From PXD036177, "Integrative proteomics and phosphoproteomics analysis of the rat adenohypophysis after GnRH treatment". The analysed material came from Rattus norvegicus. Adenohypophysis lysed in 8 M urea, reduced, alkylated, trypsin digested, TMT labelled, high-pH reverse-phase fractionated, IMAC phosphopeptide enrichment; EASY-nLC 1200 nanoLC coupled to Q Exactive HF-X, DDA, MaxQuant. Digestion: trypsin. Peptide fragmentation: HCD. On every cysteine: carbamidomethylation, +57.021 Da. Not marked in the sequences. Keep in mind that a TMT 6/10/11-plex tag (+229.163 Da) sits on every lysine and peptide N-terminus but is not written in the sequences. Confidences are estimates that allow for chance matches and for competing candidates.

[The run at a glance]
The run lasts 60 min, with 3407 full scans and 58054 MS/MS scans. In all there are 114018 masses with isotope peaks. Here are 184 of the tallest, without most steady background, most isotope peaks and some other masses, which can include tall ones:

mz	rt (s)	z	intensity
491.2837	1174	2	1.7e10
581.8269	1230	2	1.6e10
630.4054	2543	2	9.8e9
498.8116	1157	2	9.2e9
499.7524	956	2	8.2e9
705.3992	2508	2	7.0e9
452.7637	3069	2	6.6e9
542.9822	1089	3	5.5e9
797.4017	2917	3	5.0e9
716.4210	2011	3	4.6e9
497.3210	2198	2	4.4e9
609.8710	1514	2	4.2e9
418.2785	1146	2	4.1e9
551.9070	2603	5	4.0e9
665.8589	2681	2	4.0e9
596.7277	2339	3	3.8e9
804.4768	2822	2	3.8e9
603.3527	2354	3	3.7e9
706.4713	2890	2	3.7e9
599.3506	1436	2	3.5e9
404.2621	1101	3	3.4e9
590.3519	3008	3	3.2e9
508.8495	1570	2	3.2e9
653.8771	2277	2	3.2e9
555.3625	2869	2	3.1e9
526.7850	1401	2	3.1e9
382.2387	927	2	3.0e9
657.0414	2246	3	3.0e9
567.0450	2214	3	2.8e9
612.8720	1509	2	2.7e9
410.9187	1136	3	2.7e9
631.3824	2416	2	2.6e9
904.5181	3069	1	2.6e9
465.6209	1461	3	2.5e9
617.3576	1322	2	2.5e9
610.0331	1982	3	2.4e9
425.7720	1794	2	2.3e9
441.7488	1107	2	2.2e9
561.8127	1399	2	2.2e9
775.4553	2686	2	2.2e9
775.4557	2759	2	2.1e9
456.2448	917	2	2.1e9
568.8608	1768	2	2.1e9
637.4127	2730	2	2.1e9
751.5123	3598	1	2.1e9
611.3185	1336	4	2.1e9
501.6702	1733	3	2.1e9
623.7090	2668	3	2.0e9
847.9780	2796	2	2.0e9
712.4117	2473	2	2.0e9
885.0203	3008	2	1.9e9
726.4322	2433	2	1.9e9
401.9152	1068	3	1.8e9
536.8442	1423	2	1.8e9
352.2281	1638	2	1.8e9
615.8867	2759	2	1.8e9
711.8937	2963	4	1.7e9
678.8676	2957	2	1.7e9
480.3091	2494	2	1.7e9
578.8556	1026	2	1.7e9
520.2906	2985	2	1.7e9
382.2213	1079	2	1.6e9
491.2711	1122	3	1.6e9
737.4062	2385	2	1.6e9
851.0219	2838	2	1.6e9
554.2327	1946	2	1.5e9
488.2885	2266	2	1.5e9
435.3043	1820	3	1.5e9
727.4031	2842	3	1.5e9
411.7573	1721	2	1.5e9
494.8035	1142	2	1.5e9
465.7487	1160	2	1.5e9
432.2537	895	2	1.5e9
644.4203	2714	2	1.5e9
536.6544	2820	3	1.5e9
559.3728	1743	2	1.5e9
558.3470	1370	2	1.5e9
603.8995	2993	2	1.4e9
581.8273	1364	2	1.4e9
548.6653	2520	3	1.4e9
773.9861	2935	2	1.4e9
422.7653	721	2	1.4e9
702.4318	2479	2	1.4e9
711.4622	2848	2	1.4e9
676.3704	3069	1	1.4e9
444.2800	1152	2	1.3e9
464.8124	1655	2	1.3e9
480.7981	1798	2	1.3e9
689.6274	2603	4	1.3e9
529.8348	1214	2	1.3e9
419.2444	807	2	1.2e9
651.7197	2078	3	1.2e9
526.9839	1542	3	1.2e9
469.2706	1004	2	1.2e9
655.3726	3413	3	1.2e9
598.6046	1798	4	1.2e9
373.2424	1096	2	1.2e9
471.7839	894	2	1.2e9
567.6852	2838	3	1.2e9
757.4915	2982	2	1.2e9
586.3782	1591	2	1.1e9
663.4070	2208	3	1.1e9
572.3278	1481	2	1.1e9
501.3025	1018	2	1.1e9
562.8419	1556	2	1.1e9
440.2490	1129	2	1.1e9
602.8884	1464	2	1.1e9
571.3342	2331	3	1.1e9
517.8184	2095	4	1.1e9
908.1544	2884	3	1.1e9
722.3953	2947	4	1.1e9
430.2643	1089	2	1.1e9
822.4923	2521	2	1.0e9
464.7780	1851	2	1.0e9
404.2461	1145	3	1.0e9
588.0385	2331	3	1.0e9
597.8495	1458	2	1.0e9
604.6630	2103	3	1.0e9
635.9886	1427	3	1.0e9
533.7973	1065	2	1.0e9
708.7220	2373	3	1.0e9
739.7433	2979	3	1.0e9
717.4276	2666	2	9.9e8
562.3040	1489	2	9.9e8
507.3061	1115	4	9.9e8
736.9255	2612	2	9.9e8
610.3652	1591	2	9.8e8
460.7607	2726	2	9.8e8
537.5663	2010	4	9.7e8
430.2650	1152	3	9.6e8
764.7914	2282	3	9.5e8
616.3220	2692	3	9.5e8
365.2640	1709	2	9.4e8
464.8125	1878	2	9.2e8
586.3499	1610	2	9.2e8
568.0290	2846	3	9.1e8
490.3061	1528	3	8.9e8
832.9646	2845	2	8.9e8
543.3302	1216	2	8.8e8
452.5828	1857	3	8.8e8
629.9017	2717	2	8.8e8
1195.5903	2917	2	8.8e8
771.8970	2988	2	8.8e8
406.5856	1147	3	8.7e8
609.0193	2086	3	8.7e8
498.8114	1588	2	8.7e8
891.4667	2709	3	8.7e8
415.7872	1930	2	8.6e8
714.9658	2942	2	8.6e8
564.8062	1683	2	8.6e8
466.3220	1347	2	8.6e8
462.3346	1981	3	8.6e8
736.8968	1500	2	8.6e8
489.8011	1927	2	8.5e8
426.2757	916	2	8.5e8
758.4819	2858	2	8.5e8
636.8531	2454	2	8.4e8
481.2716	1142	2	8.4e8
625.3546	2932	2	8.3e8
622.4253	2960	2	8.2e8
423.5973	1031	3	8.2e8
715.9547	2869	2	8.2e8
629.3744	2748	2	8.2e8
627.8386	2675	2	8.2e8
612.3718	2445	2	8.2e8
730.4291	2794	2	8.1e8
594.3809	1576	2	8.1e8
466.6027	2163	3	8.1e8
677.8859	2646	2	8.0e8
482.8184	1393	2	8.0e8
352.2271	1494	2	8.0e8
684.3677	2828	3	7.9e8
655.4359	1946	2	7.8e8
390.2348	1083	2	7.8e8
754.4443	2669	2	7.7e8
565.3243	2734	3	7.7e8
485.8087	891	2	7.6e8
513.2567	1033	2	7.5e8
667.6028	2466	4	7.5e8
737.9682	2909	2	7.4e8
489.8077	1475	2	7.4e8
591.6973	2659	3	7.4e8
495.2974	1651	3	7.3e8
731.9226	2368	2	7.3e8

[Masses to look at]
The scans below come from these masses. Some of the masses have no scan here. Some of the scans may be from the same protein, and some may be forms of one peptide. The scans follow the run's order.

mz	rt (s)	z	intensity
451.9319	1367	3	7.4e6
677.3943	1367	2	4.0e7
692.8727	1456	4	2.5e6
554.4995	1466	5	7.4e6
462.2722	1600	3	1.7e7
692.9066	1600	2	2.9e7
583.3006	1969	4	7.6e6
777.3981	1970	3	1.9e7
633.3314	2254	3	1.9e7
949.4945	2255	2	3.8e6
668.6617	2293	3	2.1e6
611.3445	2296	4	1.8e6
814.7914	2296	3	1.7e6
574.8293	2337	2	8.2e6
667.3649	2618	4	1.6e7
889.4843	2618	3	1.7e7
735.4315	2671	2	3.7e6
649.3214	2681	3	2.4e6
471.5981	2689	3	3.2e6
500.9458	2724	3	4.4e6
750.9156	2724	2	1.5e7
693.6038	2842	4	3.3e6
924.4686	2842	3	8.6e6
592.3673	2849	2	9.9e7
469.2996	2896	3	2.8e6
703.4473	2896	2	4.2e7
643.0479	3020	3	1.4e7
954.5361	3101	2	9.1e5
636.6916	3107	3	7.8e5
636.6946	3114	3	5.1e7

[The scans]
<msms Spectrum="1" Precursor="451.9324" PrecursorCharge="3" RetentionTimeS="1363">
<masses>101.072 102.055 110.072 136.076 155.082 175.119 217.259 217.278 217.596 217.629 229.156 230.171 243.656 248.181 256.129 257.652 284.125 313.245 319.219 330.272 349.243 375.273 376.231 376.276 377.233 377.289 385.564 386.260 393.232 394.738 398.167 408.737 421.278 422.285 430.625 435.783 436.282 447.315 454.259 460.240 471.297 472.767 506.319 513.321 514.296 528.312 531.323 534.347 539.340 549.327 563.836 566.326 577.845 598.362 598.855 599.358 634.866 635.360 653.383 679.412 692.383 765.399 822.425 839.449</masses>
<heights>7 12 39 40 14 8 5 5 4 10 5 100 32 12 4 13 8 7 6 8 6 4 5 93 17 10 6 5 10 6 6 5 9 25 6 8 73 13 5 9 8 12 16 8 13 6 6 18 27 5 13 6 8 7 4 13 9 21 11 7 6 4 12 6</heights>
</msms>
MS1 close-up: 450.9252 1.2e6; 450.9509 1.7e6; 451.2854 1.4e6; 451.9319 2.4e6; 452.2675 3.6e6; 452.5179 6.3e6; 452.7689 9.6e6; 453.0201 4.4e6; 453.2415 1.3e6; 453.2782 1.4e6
Ions assigned:
y1 +K: 376.276
y2 +A: 447.315
y3 +S: 534.347
b1 +Y: 393.232
b2 +I: 506.319
b3 +E: 635.360
b4 +G: 692.383
y7-NH3++: 472.767
immonium Q: 101.072
immonium E: 102.055
immonium Y: 136.076
whole tag: 230.171
Best hit: YIEGQSAK
Confidence in the match: almost certain
Protein: Complement factor H (Cfh, Q91YB6)

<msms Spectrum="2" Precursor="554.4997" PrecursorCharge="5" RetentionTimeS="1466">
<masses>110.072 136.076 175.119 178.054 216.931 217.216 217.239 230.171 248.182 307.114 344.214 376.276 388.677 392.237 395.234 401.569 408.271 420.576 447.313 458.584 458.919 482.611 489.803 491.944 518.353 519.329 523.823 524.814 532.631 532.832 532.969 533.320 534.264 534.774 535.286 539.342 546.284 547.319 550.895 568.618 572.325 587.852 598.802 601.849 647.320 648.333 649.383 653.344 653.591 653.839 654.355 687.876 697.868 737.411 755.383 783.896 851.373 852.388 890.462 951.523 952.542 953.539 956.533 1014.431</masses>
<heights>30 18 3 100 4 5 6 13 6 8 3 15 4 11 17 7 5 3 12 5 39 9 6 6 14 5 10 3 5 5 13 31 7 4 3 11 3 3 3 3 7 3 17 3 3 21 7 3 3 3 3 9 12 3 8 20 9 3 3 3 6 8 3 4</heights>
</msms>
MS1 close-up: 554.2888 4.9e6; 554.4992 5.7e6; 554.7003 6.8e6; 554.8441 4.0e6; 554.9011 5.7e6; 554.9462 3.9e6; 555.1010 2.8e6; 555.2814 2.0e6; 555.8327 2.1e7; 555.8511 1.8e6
Ions assigned:
y1 +R: 175.119
y4++ +CKP: 395.234
y7++ +EYD: 598.802
y8++ +V: 648.333
y9++ +V: 697.868
y10++ +D: 755.383
y11++ +G: 783.896
y12+++ +H: 568.618
b3++ +KVE: 408.271
b4++ +Y: 489.803
b5++ +S: 533.320
b6++ +H: 601.849
b6+++: 401.569
b7+++ +G: 420.576
b8++ +D: 687.876
b8+++: 458.919
b9++ +V: 737.411
b9+++: 491.944
parent-H2O^5: 550.895
immonium H: 110.072
immonium Y: 136.076
whole tag: 230.171
Best hit: KVEYSHGDVVEYDCKPR
Confidence in the match: almost certain
Protein: Complement factor H (Cfh, Q91YB6)

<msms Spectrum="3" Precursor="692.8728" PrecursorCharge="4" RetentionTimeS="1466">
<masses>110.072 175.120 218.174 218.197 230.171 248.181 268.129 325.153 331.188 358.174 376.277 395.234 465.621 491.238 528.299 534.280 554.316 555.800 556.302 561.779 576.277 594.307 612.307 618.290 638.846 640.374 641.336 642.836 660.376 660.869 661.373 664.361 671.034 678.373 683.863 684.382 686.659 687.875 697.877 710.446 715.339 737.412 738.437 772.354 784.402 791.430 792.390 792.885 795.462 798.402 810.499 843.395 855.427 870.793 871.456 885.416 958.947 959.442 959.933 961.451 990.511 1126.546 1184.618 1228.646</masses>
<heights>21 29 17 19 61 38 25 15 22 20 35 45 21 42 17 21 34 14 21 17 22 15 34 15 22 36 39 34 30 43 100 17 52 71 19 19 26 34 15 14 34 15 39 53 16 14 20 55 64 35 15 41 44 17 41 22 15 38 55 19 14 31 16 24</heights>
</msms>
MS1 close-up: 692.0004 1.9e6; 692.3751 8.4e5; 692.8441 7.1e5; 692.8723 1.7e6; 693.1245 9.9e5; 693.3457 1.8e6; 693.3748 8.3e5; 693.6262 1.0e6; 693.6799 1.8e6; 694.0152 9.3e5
The same neutral mass as scan 2, at another charge and at about the same time. Recurring here: scan 2's b8++, b9++, y1, y4++ and y9++.
Ions assigned:
y1 +R: 175.120
y4++ +CKP: 395.234
y6++ +YD: 534.280
y9++ +VVE: 697.877
b8++: 687.875
b9++ +V: 737.412
b13++: 990.511
immonium H: 110.072
whole tag: 230.171
Best hit: KVEYSHGDVVEYDCKPR
Confidence in the match: highly likely
Protein: Complement factor H (Cfh, Q91YB6)

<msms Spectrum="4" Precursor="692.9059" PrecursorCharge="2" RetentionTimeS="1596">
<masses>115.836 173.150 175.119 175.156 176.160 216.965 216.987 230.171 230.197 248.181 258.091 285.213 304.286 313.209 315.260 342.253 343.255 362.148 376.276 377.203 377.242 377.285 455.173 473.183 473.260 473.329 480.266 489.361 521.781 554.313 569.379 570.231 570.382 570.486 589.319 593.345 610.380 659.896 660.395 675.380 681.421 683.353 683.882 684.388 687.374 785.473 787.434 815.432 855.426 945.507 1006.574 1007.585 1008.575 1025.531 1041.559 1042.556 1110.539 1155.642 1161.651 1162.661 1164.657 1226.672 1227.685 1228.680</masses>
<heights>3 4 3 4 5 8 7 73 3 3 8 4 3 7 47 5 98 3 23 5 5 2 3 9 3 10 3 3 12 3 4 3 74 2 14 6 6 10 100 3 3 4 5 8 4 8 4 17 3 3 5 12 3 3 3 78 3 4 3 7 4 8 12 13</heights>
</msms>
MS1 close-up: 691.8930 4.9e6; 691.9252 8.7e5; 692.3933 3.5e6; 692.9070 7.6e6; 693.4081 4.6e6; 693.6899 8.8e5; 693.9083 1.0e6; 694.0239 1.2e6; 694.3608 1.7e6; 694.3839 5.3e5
Ions assigned:
y1 +K: 376.276
y2 +P: 473.329
y3 +P: 570.382
y5 +SQ: 785.473
y6 +C: 945.507
y6++: 473.260
y7 +P: 1042.556
y7++: 521.781
b1 +I: 343.255
b4 +PCS: 687.374
b5 +Q: 815.432
y4-NH3: 681.421
y7-NH3: 1025.531
a1: 315.260
a5: 787.434
parent-NH3++: 684.388
PC internal: 258.091
PCSQ internal: 473.183
PCSQP internal: 570.231
whole tag: 230.171
Best hit: IPCSQPPK
Confidence in the match: almost certain
Protein: Complement factor H (Cfh, Q91YB6)

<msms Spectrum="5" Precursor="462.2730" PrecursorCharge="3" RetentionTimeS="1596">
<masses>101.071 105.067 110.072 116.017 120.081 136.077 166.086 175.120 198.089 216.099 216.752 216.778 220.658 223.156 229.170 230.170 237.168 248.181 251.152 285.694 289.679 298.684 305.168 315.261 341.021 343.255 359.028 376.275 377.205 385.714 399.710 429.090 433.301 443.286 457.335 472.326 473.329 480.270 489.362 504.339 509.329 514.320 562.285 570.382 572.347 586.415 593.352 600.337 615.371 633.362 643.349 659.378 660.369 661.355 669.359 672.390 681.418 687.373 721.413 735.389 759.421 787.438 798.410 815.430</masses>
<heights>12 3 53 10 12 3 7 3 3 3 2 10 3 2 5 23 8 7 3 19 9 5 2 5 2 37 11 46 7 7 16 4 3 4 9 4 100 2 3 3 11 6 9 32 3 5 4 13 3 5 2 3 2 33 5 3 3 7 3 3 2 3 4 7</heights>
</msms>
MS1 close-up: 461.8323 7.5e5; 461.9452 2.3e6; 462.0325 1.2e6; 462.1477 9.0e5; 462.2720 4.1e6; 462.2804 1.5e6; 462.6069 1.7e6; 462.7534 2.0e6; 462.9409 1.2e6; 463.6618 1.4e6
The same neutral mass as scan 4, in a different charge state and at about the same time. Shared peaks include scan 4's b1, b4, b5, y1, y2 and y3.
Ions assigned:
y1 +K: 376.275
y2 +P: 473.329
y2++: 237.168
y3 +P: 570.382
y3++: 285.694
b1 +I: 343.255
b3 +PC: 600.337
b4 +S: 687.373
b5 +Q: 815.430
y4-NH3: 681.418
b4-H2O: 669.359
b5-NH3: 798.410
a1: 315.261
a3: 572.347
a4: 659.378
a5: 787.438
SQ-H2O internal: 198.089
SQ internal: 216.099
immonium Q: 101.071
whole tag: 230.170
Best hit: IPCSQPPK
Confidence in the match: almost certain
Protein: Complement factor H (Cfh, Q91YB6)

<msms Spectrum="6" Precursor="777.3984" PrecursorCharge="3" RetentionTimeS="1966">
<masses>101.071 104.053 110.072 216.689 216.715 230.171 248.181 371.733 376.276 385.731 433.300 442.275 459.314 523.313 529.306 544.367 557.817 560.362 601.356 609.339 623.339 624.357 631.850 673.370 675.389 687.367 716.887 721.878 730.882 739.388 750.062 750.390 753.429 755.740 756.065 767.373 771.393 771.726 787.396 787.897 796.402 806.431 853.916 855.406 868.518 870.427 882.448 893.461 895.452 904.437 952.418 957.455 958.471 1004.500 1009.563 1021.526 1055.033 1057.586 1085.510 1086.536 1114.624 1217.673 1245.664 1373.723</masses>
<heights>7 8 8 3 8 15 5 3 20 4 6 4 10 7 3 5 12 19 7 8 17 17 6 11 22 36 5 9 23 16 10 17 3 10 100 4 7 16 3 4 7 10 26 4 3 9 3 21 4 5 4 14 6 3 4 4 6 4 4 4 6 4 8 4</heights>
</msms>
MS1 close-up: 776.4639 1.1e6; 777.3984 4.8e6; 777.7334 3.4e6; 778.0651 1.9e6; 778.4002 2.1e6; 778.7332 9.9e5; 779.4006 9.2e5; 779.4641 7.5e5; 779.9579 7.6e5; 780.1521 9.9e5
Ions assigned:
y1 +K: 376.276
y2 +M(ox): 523.313
y3 +T: 624.357
y4 +D: 739.388
y5 +M: 870.427
y6 +S: 957.455
y7 +Q: 1085.510
b5++: 385.731
b6++ +I: 442.275
b8++ +SS: 529.306
b9 +G: 1114.624
b9++: 557.817
b10 +M: 1245.664
b10++: 623.339
b11 +Q: 1373.723
b11++: 687.367
b12++ +S: 730.882
b13++ +M: 796.402
b14++ +D: 853.916
b15++ +T: 904.437
y2-CH4SO: 459.314
y3-CH4SO: 560.362
y4-CH4SO: 675.389
y5-CH4SO: 806.431
y6-CH4SO: 893.461
y7-CH4SO: 1021.526
b5-NH3: 753.429
b12-H2O++: 721.878
b13-H2O++: 787.396
b13-NH3++: 787.897
a10: 1217.673
parent-CH4SO+++: 756.065
parent-H2O+++: 771.393
parent-NH3+++: 771.726
immonium Q: 101.071
immonium M: 104.053
whole tag: 230.171
Best hit: GRPMVISSGMQSMDTM(ox)K
Confidence in the match: almost certain
Protein: N-acetylneuraminate-9-phosphate synthase (Nans, A0A8I6GKW3)

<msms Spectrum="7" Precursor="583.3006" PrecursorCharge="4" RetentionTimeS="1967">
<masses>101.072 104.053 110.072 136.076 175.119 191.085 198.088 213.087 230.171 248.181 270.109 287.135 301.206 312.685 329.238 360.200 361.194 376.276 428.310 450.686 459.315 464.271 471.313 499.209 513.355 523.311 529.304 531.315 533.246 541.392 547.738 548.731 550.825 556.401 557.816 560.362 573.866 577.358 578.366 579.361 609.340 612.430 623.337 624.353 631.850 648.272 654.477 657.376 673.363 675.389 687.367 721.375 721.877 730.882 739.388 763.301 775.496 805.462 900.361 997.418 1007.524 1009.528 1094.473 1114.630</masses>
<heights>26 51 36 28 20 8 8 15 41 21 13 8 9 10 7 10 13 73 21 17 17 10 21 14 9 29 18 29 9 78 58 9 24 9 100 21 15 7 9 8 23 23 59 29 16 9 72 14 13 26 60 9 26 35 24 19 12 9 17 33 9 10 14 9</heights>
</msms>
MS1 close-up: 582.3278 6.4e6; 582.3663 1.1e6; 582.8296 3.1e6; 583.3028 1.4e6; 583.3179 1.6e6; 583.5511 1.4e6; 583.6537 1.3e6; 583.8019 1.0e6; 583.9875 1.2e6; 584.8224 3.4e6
The same neutral mass as scan 6, in a different charge state and at about the same time. Recurring here: scan 6's b9, b9++, b10++, b11++, b12++, y1, y2 and y4.
Ions assigned:
y1 +K: 376.276
y2 +M(ox): 523.311
y3++ +T: 312.685
y4 +D: 739.388
b8++: 529.304
b9 +G: 1114.630
b9++: 557.816
b10++ +M: 623.337
b11++ +Q: 687.367
b12++ +S: 730.882
y2-CH4SO: 459.315
y3-CH4SO: 560.362
y4-CH4SO: 675.389
y4-H2O: 721.375
y4-H2O++: 361.194
b12-H2O++: 721.877
immonium Q: 101.072
immonium M: 104.053
whole tag: 230.171
Best hit: GRPMVISSGMQSMDTM(ox)K
Confidence in the match: almost certain
Protein: N-acetylneuraminate-9-phosphate synthase (Nans, A0A8I6GKW3)
Looks chimeric with: VVIIPPHDDCTPR (3+, m/z 583.32): y1 175.119, b2 428.310, b3 541.392, b4 654.477, y6 763.301, y7 900.361, y8 997.418, y9 1094.473

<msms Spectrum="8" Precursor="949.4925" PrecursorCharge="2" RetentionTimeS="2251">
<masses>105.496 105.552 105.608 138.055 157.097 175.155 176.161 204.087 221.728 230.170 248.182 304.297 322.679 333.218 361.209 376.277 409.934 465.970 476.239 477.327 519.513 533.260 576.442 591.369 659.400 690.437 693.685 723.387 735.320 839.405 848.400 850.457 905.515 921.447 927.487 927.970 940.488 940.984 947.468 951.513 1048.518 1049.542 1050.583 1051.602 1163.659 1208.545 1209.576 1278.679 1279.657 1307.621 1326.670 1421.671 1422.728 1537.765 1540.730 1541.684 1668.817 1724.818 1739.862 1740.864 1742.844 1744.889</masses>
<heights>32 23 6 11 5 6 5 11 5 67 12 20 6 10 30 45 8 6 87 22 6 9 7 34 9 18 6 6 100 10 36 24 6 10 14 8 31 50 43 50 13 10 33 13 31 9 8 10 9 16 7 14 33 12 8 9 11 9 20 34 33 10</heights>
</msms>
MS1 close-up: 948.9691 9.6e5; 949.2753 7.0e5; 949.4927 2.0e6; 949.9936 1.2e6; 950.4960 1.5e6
Ions assigned:
y1 +K: 376.277
y2 +T: 477.327
y3 +N: 591.369
y4 +V: 690.437
y5 +C: 850.457
y6 +T: 951.513
y7 +V: 1050.583
y8 +I: 1163.659
y9 +D: 1278.679
y11 +GS: 1422.728
y12 +D: 1537.765
b1 +M: 361.209
b2 +D: 476.239
b3 +G: 533.260
b5 +SD: 735.320
b6 +I: 848.400
b7 +V: 947.468
b8 +T: 1048.518
b9 +C: 1208.545
b10 +V: 1307.621
b11 +N: 1421.671
a1: 333.218
parent-H2O++: 940.488
parent-NH3++: 940.984
whole tag: 230.170
Best hit: MDGSDIVTCVNTK
Confidence in the match: almost certain
Protein: Complement factor H (Cfh, Q91YB6)

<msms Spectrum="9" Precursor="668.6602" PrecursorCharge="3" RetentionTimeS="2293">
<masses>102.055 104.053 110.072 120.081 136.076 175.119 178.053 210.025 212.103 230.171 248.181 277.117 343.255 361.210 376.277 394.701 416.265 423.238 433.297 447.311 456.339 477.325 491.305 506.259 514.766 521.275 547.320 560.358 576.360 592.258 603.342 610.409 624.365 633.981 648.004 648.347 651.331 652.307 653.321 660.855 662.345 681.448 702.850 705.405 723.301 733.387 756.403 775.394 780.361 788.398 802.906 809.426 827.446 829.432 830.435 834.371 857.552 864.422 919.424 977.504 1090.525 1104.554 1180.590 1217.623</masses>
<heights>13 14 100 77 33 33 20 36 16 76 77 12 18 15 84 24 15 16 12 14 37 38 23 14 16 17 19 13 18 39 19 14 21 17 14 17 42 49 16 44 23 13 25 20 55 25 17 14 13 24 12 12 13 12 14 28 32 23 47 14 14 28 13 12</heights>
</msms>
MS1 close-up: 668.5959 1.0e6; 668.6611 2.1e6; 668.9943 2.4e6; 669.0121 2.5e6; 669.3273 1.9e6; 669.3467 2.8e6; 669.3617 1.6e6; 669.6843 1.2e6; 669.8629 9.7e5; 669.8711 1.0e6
Ions assigned:
y1 +K: 376.277
y2 +T: 477.325
y3 +M(ox): 624.365
b3 +SCD: 592.258
b4 +M: 723.301
b6 +PV: 919.424
y3-CH4SO: 560.358
immonium E: 102.055
immonium M: 104.053
immonium F: 120.081
whole tag: 230.171
Best hit: SCDMPVFENAM(ox)TK
Confidence in the match: almost certain
Protein: Complement factor H (Cfh, Q91YB6)

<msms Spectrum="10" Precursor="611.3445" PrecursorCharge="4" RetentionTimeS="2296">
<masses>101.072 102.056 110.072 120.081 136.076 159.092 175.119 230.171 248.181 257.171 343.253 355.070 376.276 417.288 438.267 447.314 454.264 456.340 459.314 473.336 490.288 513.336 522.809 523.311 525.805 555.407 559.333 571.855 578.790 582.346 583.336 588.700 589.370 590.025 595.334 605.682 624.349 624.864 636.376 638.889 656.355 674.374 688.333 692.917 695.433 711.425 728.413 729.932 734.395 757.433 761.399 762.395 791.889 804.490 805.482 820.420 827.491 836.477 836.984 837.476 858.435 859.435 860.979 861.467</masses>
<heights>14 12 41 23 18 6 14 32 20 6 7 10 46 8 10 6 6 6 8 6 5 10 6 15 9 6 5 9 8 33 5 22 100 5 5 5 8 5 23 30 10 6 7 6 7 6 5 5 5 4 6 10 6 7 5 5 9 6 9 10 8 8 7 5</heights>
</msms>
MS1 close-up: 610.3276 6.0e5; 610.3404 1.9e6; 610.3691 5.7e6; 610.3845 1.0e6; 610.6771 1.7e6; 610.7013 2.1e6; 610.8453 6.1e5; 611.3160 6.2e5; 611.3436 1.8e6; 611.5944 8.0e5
Ions assigned:
y1 +K: 376.276
y2 +M(ox): 523.311
b4++: 490.288
b5++ +A: 525.805
b6++ +L: 582.346
b7++ +I: 638.889
b8++ +I: 695.433
b11++ +SED: 860.979
y2-CH4SO: 459.314
y5-NH3: 820.420
b9-H2O++: 729.932
immonium Q: 101.072
immonium E: 102.056
immonium Y: 136.076
whole tag: 230.171
Best hit: KYNDALIISEDAQM(ox)K
Confidence in the match: almost certain
Protein: RNA helicase (Rig1, A0A8I6GKW7)

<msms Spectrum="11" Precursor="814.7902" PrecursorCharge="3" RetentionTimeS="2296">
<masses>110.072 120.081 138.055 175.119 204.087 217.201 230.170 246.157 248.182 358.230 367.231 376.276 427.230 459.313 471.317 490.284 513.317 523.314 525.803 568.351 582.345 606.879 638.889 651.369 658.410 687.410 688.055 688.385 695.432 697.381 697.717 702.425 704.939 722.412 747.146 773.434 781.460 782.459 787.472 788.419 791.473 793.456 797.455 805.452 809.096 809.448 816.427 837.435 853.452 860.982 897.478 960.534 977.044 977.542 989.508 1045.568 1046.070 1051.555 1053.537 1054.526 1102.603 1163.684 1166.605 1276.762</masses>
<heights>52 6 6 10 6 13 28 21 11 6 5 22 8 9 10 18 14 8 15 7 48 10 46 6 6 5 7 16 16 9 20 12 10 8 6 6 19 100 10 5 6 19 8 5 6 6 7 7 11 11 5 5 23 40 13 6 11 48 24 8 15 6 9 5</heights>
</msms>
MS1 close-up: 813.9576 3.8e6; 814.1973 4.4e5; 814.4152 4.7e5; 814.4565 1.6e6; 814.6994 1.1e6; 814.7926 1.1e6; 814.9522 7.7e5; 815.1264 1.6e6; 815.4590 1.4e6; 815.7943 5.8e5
The same neutral mass as scan 10, in a different charge state and at about the same time. The peaks in common include that scan's b4++, b5++, b6++, b7++, b8++, b11++, y1 and y2.
Ions assigned:
y1 +K: 376.276
y2 +M(ox): 523.314
y3 +Q: 651.369
y4 +A: 722.412
y5 +D: 837.435
y8 +ISE: 1166.605
b4++: 490.284
b5++ +A: 525.803
b6 +L: 1163.684
b6++: 582.345
b7 +I: 1276.762
b7++: 638.889
b8++ +I: 695.432
b11++ +SED: 860.982
b13++ +AQ: 960.534
y2-CH4SO: 459.313
y4-CH4SO: 658.410
y5-CH4SO: 773.434
y7-CH4SO: 989.508
y8-CH4SO: 1102.603
b2-NH3++: 367.231
parent-CH4SO+++: 793.456
whole tag: 230.170
Best hit: KYNDALIISEDAQM(ox)K
Confidence in the match: almost certain
Protein: RNA helicase (Rig1, A0A8I6GKW7)

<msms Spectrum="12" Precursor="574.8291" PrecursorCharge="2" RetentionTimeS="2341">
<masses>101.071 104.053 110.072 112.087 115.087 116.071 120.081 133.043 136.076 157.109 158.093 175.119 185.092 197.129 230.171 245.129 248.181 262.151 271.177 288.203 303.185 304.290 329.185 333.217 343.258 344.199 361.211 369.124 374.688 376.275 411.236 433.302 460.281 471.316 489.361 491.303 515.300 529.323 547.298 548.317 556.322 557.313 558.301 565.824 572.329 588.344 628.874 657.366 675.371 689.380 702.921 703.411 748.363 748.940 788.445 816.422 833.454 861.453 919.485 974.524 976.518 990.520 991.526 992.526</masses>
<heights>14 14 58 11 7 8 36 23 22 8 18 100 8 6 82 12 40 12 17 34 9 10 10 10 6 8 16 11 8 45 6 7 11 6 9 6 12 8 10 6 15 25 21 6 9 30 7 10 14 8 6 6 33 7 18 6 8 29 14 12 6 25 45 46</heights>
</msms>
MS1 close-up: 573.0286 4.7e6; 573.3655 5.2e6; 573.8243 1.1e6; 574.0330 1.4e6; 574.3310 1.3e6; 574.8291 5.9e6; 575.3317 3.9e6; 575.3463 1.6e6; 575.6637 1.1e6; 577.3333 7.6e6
Ions assigned:
y1 +R: 175.119
y2 +L: 288.203
y5 +QCL: 689.380
y6 +V: 788.445
b1 +M: 361.211
b2 +V: 460.281
b3 +Q: 588.344
b4 +C: 748.363
b5 +L: 861.453
b6 +L: 974.524
y1-H2O: 157.109
y1-NH3: 158.093
y2-NH3: 271.177
a1: 333.217
a5: 833.454
parent-H2O++: 565.824
immonium Q: 101.071
immonium M: 104.053
immonium R-NH3: 112.087
immonium C(cam): 133.043
whole tag: 230.171
Best hit: MVQCLLR
Confidence in the match: almost certain
Protein: RNA helicase (Rig1, A0A8I6GKW7)

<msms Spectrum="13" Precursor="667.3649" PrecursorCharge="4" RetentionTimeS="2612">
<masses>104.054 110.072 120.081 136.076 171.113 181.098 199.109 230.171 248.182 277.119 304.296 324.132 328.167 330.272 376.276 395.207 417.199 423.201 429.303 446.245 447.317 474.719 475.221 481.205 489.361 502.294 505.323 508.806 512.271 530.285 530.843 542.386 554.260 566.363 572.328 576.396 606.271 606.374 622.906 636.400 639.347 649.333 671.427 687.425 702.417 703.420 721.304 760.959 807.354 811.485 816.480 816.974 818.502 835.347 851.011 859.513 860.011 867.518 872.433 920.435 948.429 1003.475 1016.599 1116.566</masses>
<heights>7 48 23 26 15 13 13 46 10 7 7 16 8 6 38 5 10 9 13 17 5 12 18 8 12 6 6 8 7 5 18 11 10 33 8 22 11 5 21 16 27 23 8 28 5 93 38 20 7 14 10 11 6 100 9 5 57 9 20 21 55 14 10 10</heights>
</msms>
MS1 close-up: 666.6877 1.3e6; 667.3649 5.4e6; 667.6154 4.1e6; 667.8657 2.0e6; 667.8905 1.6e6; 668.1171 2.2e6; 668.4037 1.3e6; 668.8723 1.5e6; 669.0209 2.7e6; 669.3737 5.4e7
Ions assigned:
y1 +K: 376.276
y2 +E: 505.323
y3 +T: 606.374
y4 +P: 703.420
y5++ +K: 530.843
y6++ +A: 566.363
y7++ +I: 622.906
y8++ +E: 687.425
y9++ +F: 760.959
y10++ +T: 811.485
y11++ +P: 860.011
b2 +TD: 446.245
b3 +C: 606.271
b4 +D: 721.304
b5 +N: 835.347
b6 +L: 948.429
y11-H2O++: 851.011
a5: 807.354
a6: 920.435
PT-CO internal: 171.113
PT-H2O internal: 181.098
PT internal: 199.109
FE internal: 277.119
AK internal: 429.303
PTFE internal: 475.221
IAK internal: 542.386
EIAK internal: 671.427
immonium F: 120.081
whole tag: 230.171
Best hit: TDCDNLPTFEIAKPTEK
Confidence in the match: almost certain
Protein: Complement factor H (Cfh, Q91YB6)

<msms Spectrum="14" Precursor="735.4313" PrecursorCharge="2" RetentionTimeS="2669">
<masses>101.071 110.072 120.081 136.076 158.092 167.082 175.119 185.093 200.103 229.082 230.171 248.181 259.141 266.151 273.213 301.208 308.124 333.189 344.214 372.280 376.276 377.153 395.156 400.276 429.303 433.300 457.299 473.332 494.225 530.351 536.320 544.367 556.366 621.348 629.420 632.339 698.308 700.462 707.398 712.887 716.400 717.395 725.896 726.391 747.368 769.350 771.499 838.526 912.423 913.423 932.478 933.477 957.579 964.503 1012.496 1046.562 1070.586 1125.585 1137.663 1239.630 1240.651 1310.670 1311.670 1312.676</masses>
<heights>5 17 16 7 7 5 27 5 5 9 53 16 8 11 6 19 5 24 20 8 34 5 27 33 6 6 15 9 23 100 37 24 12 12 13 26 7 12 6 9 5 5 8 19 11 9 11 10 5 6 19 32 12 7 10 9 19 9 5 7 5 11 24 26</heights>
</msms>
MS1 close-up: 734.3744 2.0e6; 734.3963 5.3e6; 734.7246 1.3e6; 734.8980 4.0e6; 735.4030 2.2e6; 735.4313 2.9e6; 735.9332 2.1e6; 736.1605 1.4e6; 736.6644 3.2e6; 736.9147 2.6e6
Ions assigned:
y1 +R: 175.119
y3 +TG: 333.189
y6 +AID: 632.339
y7 +N(deam): 747.368
y10 +PLI: 1070.586
b1 +A: 301.208
b2 +V: 400.276
b6: 838.526
b9 +AID: 1137.663
y1-NH3: 158.092
a1: 273.213
a2: 372.280
whole tag: 230.171
Best hit: AVPLIN(deam)AIDTGR
Confidence in the match: almost certain
Protein: COMM domain containing 10 (Commd10, Q68FS9)

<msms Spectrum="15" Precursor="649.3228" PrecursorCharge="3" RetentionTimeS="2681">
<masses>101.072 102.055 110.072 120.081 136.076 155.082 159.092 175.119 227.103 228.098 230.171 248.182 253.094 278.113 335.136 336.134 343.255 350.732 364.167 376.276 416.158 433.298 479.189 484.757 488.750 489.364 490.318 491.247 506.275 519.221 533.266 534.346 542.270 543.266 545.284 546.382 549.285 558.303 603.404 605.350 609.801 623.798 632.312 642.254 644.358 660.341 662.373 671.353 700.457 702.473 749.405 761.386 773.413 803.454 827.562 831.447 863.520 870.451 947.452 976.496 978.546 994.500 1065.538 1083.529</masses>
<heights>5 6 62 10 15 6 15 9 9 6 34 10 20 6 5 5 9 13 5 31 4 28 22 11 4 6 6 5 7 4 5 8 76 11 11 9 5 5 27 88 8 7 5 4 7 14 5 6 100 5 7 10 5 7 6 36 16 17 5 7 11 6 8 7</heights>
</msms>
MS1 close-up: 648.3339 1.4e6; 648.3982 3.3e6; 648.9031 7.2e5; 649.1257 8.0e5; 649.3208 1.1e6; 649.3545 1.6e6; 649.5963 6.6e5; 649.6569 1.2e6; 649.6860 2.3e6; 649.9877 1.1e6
Ions assigned:
y1 +R: 175.119
y4 +PCL: 545.284
y5 +V: 644.358
y6 +E: 773.413
y7 +P: 870.451
b2 +CT: 491.247
b5 +VNG: 761.386
b6 +W: 947.452
immonium E: 102.055
immonium W: 159.092
whole tag: 230.171
Best hit: CTVNGWEPEVPCLR
Confidence in the match: highly likely
Protein: Complement factor H (Cfh, Q91YB6)

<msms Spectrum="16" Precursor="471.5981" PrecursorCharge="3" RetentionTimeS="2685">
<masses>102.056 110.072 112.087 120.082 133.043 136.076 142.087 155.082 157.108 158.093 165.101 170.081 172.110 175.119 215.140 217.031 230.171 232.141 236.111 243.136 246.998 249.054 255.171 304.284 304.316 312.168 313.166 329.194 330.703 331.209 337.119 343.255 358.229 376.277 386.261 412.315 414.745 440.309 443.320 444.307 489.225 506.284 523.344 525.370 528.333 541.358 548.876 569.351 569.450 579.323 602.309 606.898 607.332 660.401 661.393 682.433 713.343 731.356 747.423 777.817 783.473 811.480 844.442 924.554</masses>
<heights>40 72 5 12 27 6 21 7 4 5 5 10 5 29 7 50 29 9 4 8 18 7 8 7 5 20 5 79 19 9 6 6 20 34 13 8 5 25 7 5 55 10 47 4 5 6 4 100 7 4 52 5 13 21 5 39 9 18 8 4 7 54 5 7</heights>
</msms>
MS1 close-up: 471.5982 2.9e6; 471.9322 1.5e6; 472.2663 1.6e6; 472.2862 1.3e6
Ions assigned:
y1 +R: 175.119
y2 +G: 232.141
y3 +P: 329.194
y3++: 165.101
y4 +C: 489.225
y5 +L: 602.309
y6 +E: 731.356
y7 +L: 844.442
b2 +PL: 440.309
b3 +E: 569.351
b4 +L: 682.433
b5 +E: 811.480
b6 +L: 924.554
y1-H2O: 157.108
y1-NH3: 158.093
y3-NH3: 312.168
y6-H2O: 713.343
a2: 412.315
a3: 541.358
PG internal: 155.082
LE-CO internal: 215.140
LE internal: 243.136
immonium E: 102.056
immonium R-NH3: 112.087
immonium C(cam): 133.043
whole tag: 230.171
Best hit: PLELELCPGR
Confidence in the match: almost certain
Protein: N-acetylneuraminate-9-phosphate synthase (Nans, A0A8I6GKW3)

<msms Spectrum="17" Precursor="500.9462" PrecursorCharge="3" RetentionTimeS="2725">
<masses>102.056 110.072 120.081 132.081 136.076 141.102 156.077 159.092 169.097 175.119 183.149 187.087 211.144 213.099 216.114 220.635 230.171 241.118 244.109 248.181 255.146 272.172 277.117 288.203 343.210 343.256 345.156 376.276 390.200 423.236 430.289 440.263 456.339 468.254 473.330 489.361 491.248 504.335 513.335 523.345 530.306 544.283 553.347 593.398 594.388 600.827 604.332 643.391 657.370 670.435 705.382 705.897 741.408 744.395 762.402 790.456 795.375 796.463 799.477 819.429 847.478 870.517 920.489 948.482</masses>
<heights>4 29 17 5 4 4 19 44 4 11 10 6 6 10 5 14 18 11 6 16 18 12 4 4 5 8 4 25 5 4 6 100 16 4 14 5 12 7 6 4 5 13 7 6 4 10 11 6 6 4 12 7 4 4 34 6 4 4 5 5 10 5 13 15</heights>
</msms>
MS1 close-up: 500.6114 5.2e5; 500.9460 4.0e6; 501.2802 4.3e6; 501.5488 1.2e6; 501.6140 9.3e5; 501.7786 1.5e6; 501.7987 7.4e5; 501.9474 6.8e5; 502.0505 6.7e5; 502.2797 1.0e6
Ions assigned:
y1 +R: 175.119
y2 +P: 272.172
y3 +A: 343.210
y4 +P: 440.263
y4++: 220.635
y5 +I: 553.347
b1 +C: 390.200
b2 +T: 491.248
b3 +I: 604.332
b4 +T: 705.382
b5 +G: 762.402
b6 +W: 948.482
y2-NH3: 255.146
y4-NH3: 423.236
b5-H2O: 744.395
a6: 920.489
PA-CO internal: 141.102
PA internal: 169.097
IP-CO internal: 183.149
IP internal: 211.144
GW-CO internal: 216.114
GW internal: 244.109
TGW internal: 345.156
immonium W: 159.092
whole tag: 230.171
Best hit: CTITGWIPAPR
Confidence in the match: almost certain
Protein: Complement factor H (Cfh, Q91YB6)

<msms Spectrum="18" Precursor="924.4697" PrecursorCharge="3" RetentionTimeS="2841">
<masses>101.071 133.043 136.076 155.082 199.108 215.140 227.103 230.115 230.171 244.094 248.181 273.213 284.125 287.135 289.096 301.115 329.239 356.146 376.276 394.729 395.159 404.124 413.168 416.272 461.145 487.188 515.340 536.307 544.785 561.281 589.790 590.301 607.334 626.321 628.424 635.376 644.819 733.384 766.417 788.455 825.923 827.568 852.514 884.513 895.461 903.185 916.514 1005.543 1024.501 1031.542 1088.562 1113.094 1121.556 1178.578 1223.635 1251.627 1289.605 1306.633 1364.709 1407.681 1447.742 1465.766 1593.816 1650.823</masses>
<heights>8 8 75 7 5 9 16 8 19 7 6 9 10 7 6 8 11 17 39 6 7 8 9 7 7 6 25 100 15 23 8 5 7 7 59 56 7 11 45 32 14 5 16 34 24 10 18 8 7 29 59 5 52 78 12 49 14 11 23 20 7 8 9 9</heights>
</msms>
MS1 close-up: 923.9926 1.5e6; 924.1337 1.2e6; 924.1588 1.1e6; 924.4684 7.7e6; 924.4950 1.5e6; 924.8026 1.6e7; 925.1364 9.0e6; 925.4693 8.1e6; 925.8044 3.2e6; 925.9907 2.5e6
Ions assigned:
y1 +K: 376.276
y2 +C: 536.307
y3 +V: 635.376
y4 +M: 766.417
y5 +E: 895.461
y6 +E: 1024.501
y7 +P: 1121.556
y7++: 561.281
y8 +G: 1178.578
y8++: 589.790
y9 +Q: 1306.633
y10 +T: 1407.681
b1 +V: 329.239
b2 +S: 416.272
b3 +V: 515.340
b4 +L: 628.424
b5 +C: 788.455
b6 +Q: 916.514
b7 +D: 1031.542
b8 +G: 1088.562
b9 +Y: 1251.627
b10 +L: 1364.709
b11 +T: 1465.766
b12 +Q: 1593.816
y9-NH3: 1289.605
y9-H2O++: 644.819
b11-H2O: 1447.742
a9: 1223.635
GP internal: 155.082
PE-CO internal: 199.108
LT internal: 215.140
PE internal: 227.103
TQ internal: 230.115
QD internal: 244.094
GPE internal: 284.125
TQG internal: 287.135
CQ internal: 289.096
QDG internal: 301.115
PEE internal: 356.146
CQD internal: 404.124
GPEE internal: 413.168
CQDG internal: 461.145
PEEM internal: 487.188
immonium Q: 101.071
immonium C(cam): 133.043
immonium Y: 136.076
whole tag: 230.171
Best hit: VSVLCQDGYLTQGPEEMVCK
Confidence in the match: almost certain
Protein: Complement factor H (Cfh, Q91YB6)

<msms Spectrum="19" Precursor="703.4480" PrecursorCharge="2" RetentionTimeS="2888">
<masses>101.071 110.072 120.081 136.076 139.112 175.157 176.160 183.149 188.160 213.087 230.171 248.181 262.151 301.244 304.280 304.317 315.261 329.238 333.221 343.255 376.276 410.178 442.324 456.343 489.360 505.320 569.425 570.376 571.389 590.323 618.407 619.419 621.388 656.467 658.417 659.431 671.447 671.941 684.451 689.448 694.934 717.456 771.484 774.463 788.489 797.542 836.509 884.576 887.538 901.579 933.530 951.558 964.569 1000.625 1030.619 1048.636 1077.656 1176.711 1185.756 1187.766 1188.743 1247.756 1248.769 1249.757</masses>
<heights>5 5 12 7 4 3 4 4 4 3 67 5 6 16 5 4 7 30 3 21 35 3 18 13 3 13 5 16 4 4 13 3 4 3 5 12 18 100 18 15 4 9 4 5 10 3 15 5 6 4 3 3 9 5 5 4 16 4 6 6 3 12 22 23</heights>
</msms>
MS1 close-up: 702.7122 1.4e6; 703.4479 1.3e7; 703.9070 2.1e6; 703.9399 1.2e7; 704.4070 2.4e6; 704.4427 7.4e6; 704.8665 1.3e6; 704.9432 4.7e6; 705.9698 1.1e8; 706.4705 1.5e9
Ions assigned:
y1 +K: 376.276
y2 +E: 505.320
y3 +L: 618.407
y4 +A: 689.448
y5 +F: 836.509
y6 +Q: 964.569
y7 +L: 1077.656
b1 +V: 329.238
b2 +L: 442.324
b3 +Q: 570.376
b4 +F: 717.456
b5 +A: 788.489
b6 +L: 901.579
b7 +E: 1030.619
a1: 301.244
parent-NH3++: 694.934
immonium Q: 101.071
immonium F: 120.081
whole tag: 230.171
Best hit: VLQFALEK
Confidence in the match: almost certain
Protein: RNA helicase (Rig1, A0A8I6GKW7)

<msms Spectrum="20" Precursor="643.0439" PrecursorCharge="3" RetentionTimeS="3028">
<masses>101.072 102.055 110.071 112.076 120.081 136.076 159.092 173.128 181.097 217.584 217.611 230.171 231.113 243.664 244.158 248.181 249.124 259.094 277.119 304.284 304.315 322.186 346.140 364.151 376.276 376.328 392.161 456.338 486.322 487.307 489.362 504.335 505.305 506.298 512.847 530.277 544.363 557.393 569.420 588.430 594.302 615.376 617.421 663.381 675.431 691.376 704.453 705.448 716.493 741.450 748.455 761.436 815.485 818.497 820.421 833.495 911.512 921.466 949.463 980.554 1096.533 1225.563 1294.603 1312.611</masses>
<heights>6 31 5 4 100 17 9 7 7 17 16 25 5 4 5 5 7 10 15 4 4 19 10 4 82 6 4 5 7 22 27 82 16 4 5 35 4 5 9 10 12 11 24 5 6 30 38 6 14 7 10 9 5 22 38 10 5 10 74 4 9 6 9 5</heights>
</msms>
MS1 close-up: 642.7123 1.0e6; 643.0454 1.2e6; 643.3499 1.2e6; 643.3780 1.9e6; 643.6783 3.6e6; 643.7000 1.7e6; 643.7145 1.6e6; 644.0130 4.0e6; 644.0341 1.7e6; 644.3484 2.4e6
Ions assigned:
y1 +K: 376.276
y2 +L: 489.362
y3 +V: 588.430
y4 +C: 748.455
y5 +Y: 911.512
b2 +LL: 456.338
b3 +T: 557.393
b4 +F: 704.453
b5 +N: 818.497
immonium F: 120.081
immonium Y: 136.076
whole tag: 230.171
Best hit: LLTFNPTYCVLK
Confidence in the match: almost certain
Protein: Ubiquitin conjugation factor E4 A (Ube4a, Q6P7A2)
Looks chimeric with: AGFWEEFESLQK (3+, m/z 643.68): y2 504.335, y3 617.421, b4 691.376, b5 820.421, y5 833.495, b6 949.463, b7 1096.533, b9 1312.611

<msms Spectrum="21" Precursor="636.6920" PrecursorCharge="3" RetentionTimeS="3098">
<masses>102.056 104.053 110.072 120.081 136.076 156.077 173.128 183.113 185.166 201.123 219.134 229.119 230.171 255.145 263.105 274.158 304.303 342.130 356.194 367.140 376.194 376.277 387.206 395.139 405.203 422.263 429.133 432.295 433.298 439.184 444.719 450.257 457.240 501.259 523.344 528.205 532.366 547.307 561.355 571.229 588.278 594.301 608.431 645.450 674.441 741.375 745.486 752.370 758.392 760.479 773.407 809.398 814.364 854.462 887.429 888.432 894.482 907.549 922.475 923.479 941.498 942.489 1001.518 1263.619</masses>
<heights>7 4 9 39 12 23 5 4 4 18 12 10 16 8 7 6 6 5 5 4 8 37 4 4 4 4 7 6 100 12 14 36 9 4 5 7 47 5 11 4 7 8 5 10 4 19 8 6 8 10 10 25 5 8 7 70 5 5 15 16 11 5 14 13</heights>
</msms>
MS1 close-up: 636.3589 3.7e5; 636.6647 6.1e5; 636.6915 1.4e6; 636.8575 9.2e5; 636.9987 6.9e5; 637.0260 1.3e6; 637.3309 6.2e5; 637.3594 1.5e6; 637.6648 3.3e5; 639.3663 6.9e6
Ions assigned:
y1 +K: 376.277
y2 +G: 433.298
y3 +V: 532.366
y4 +L: 645.450
y5 +N(deam): 760.479
y6 +F: 907.549
b2 +GY: 450.257
b3 +P: 547.307
b5 +PE: 773.407
b6 +D: 888.432
b7 +I: 1001.518
b9 +FN(deam): 1263.619
a2: 422.263
DI-CO internal: 201.123
DI internal: 229.119
FN(deam) internal: 263.105
PED internal: 342.130
PPED internal: 439.184
immonium E: 102.056
immonium F: 120.081
immonium Y: 136.076
whole tag: 230.171
Best hit: GYPPEDIFN(deam)LVGK
Confidence in the match: almost certain
Protein: N-acetylneuraminate-9-phosphate synthase (Nans, A0A8I6GKW3)

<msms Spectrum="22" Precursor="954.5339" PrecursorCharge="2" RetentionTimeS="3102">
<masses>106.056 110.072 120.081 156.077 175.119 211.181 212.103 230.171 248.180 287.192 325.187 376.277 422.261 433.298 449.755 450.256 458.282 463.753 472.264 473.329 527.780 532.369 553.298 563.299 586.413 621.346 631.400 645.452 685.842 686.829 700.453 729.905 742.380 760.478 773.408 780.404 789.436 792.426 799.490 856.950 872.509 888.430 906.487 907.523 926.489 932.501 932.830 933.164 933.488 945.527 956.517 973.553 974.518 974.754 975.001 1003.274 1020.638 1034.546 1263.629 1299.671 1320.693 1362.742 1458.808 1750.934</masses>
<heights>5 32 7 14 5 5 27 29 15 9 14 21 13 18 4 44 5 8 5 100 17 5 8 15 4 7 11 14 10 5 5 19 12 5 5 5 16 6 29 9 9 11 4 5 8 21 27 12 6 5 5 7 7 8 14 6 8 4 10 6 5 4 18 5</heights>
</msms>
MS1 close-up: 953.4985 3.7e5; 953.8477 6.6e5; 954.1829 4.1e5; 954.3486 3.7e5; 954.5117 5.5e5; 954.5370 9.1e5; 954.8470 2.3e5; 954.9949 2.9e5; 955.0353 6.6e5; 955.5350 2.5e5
The same neutral mass as scan 21, in a different charge state and at about the same time. The peaks in common include scan 21's b5, b6, b9, y1, y2, y3, y4 and y5.
Ions assigned:
y1 +K: 376.277
y2 +G: 433.298
y3 +V: 532.369
y4 +L: 645.452
y5 +N(deam): 760.478
y7 +IF: 1020.638
y11: 1458.808
y11++: 729.905
b1 +G: 287.192
b2 +Y: 450.256
b5 +PPE: 773.408
b6 +D: 888.430
b9 +IFN(deam): 1263.629
a2: 422.261
parent-H2O++: 945.527
immonium F: 120.081
whole tag: 230.171
Best hit: GYPPEDIFN(deam)LVGK
Confidence in the match: almost certain
Protein: N-acetylneuraminate-9-phosphate synthase (Nans, A0A8I6GKW3)

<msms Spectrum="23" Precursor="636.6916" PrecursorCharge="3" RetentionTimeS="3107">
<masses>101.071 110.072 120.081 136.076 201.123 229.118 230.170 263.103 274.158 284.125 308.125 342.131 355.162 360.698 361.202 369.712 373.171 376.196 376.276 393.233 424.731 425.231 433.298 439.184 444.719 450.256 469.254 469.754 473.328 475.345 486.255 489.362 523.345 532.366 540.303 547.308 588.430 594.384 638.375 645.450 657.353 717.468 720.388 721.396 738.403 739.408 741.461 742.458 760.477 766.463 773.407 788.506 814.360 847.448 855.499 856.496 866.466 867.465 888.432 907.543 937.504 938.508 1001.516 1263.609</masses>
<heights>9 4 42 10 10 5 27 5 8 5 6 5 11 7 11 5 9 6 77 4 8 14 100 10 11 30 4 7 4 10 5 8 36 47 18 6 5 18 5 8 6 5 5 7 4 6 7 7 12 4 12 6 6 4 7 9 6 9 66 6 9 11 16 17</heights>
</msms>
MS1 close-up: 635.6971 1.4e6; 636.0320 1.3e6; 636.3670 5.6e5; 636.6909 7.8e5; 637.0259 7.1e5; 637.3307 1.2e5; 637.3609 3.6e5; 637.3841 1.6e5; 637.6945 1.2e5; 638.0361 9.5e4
The same neutral mass as scan 22, at another charge and at about the same time. Shared peaks include scan 22's b5, b6, b9, y1, y2, y3, y4 and y5.
Ions assigned:
y1 +K: 376.276
y2 +G: 433.298
y3 +V: 532.366
y4 +L: 645.450
y5 +N(deam): 760.477
y6 +F: 907.543
b2 +GY: 450.256
b3 +P: 547.308
b5 +PE: 773.407
b6 +D: 888.432
b7 +I: 1001.516
b9 +FN(deam): 1263.609
y11-NH3++: 721.396
DI-CO internal: 201.123
DI internal: 229.118
FN(deam) internal: 263.103
PED internal: 342.131
PPED internal: 439.184
immonium F: 120.081
immonium Y: 136.076
whole tag: 230.170
Best hit: GYPPEDIFN(deam)LVGK
Confidence in the match: almost certain
Protein: N-acetylneuraminate-9-phosphate synthase (Nans, A0A8I6GKW3)

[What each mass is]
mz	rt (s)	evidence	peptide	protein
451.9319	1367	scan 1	YIEGQSAK	Cfh
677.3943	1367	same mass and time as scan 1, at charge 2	YIEGQSAK	Cfh
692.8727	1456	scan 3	KVEYSHGDVVEYDCKPR	Cfh
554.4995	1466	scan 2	KVEYSHGDVVEYDCKPR	Cfh
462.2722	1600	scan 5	IPCSQPPK	Cfh
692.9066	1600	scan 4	IPCSQPPK	Cfh
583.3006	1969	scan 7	GRPMVISSGMQSMDTM(ox)K	Nans
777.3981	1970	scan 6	GRPMVISSGMQSMDTM(ox)K	Nans
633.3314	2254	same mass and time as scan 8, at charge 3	MDGSDIVTCVNTK	Cfh
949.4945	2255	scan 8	MDGSDIVTCVNTK	Cfh
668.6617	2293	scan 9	SCDMPVFENAM(ox)TK	Cfh
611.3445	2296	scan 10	KYNDALIISEDAQM(ox)K	Rig1
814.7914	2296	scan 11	KYNDALIISEDAQM(ox)K	Rig1
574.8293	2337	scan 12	MVQCLLR	Rig1
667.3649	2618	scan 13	TDCDNLPTFEIAKPTEK	Cfh
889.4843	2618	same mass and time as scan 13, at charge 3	TDCDNLPTFEIAKPTEK	Cfh
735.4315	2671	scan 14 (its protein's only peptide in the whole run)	AVPLIN(deam)AIDTGR	Commd10 (rests on one peptide)
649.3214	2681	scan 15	CTVNGWEPEVPCLR	Cfh
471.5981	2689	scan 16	PLELELCPGR	Nans
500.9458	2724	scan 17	CTITGWIPAPR	Cfh
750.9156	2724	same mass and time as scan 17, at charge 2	CTITGWIPAPR	Cfh
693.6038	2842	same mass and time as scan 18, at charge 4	VSVLCQDGYLTQGPEEMVCK	Cfh
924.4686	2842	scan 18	VSVLCQDGYLTQGPEEMVCK	Cfh
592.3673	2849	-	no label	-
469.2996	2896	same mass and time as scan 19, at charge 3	VLQFALEK	Rig1
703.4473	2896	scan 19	VLQFALEK	Rig1
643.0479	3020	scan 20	LLTFNPTYCVLK	Ube4a
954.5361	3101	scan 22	GYPPEDIFN(deam)LVGK	Nans
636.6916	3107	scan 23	GYPPEDIFN(deam)LVGK	Nans
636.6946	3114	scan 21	GYPPEDIFN(deam)LVGK	Nans

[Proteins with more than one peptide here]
- Scans 1, 2, 3, 4, 5, 8, 9, 13, 15, 17 and 18: 9 peptides of Complement factor H (Cfh, Q91YB6). These scans cover residues 309-319, 374-387, 406-413, 508-520, 645-661, 834-853, 867-874, 993-1009 and 1030-1042 of its 1236 residues.
- Scans 6, 7, 16, 21, 22 and 23: 3 peptides of N-acetylneuraminate-9-phosphate synthase (Nans, A0A8I6GKW3). These scans cover residues 2-11, 150-166 and 321-333 of its 363 residues.
- Scans 10, 11, 12 and 19: 3 peptides of RNA helicase (Rig1, A0A8I6GKW7). These scans cover residues 155-161, 170-177 and 548-562 of its 926 residues.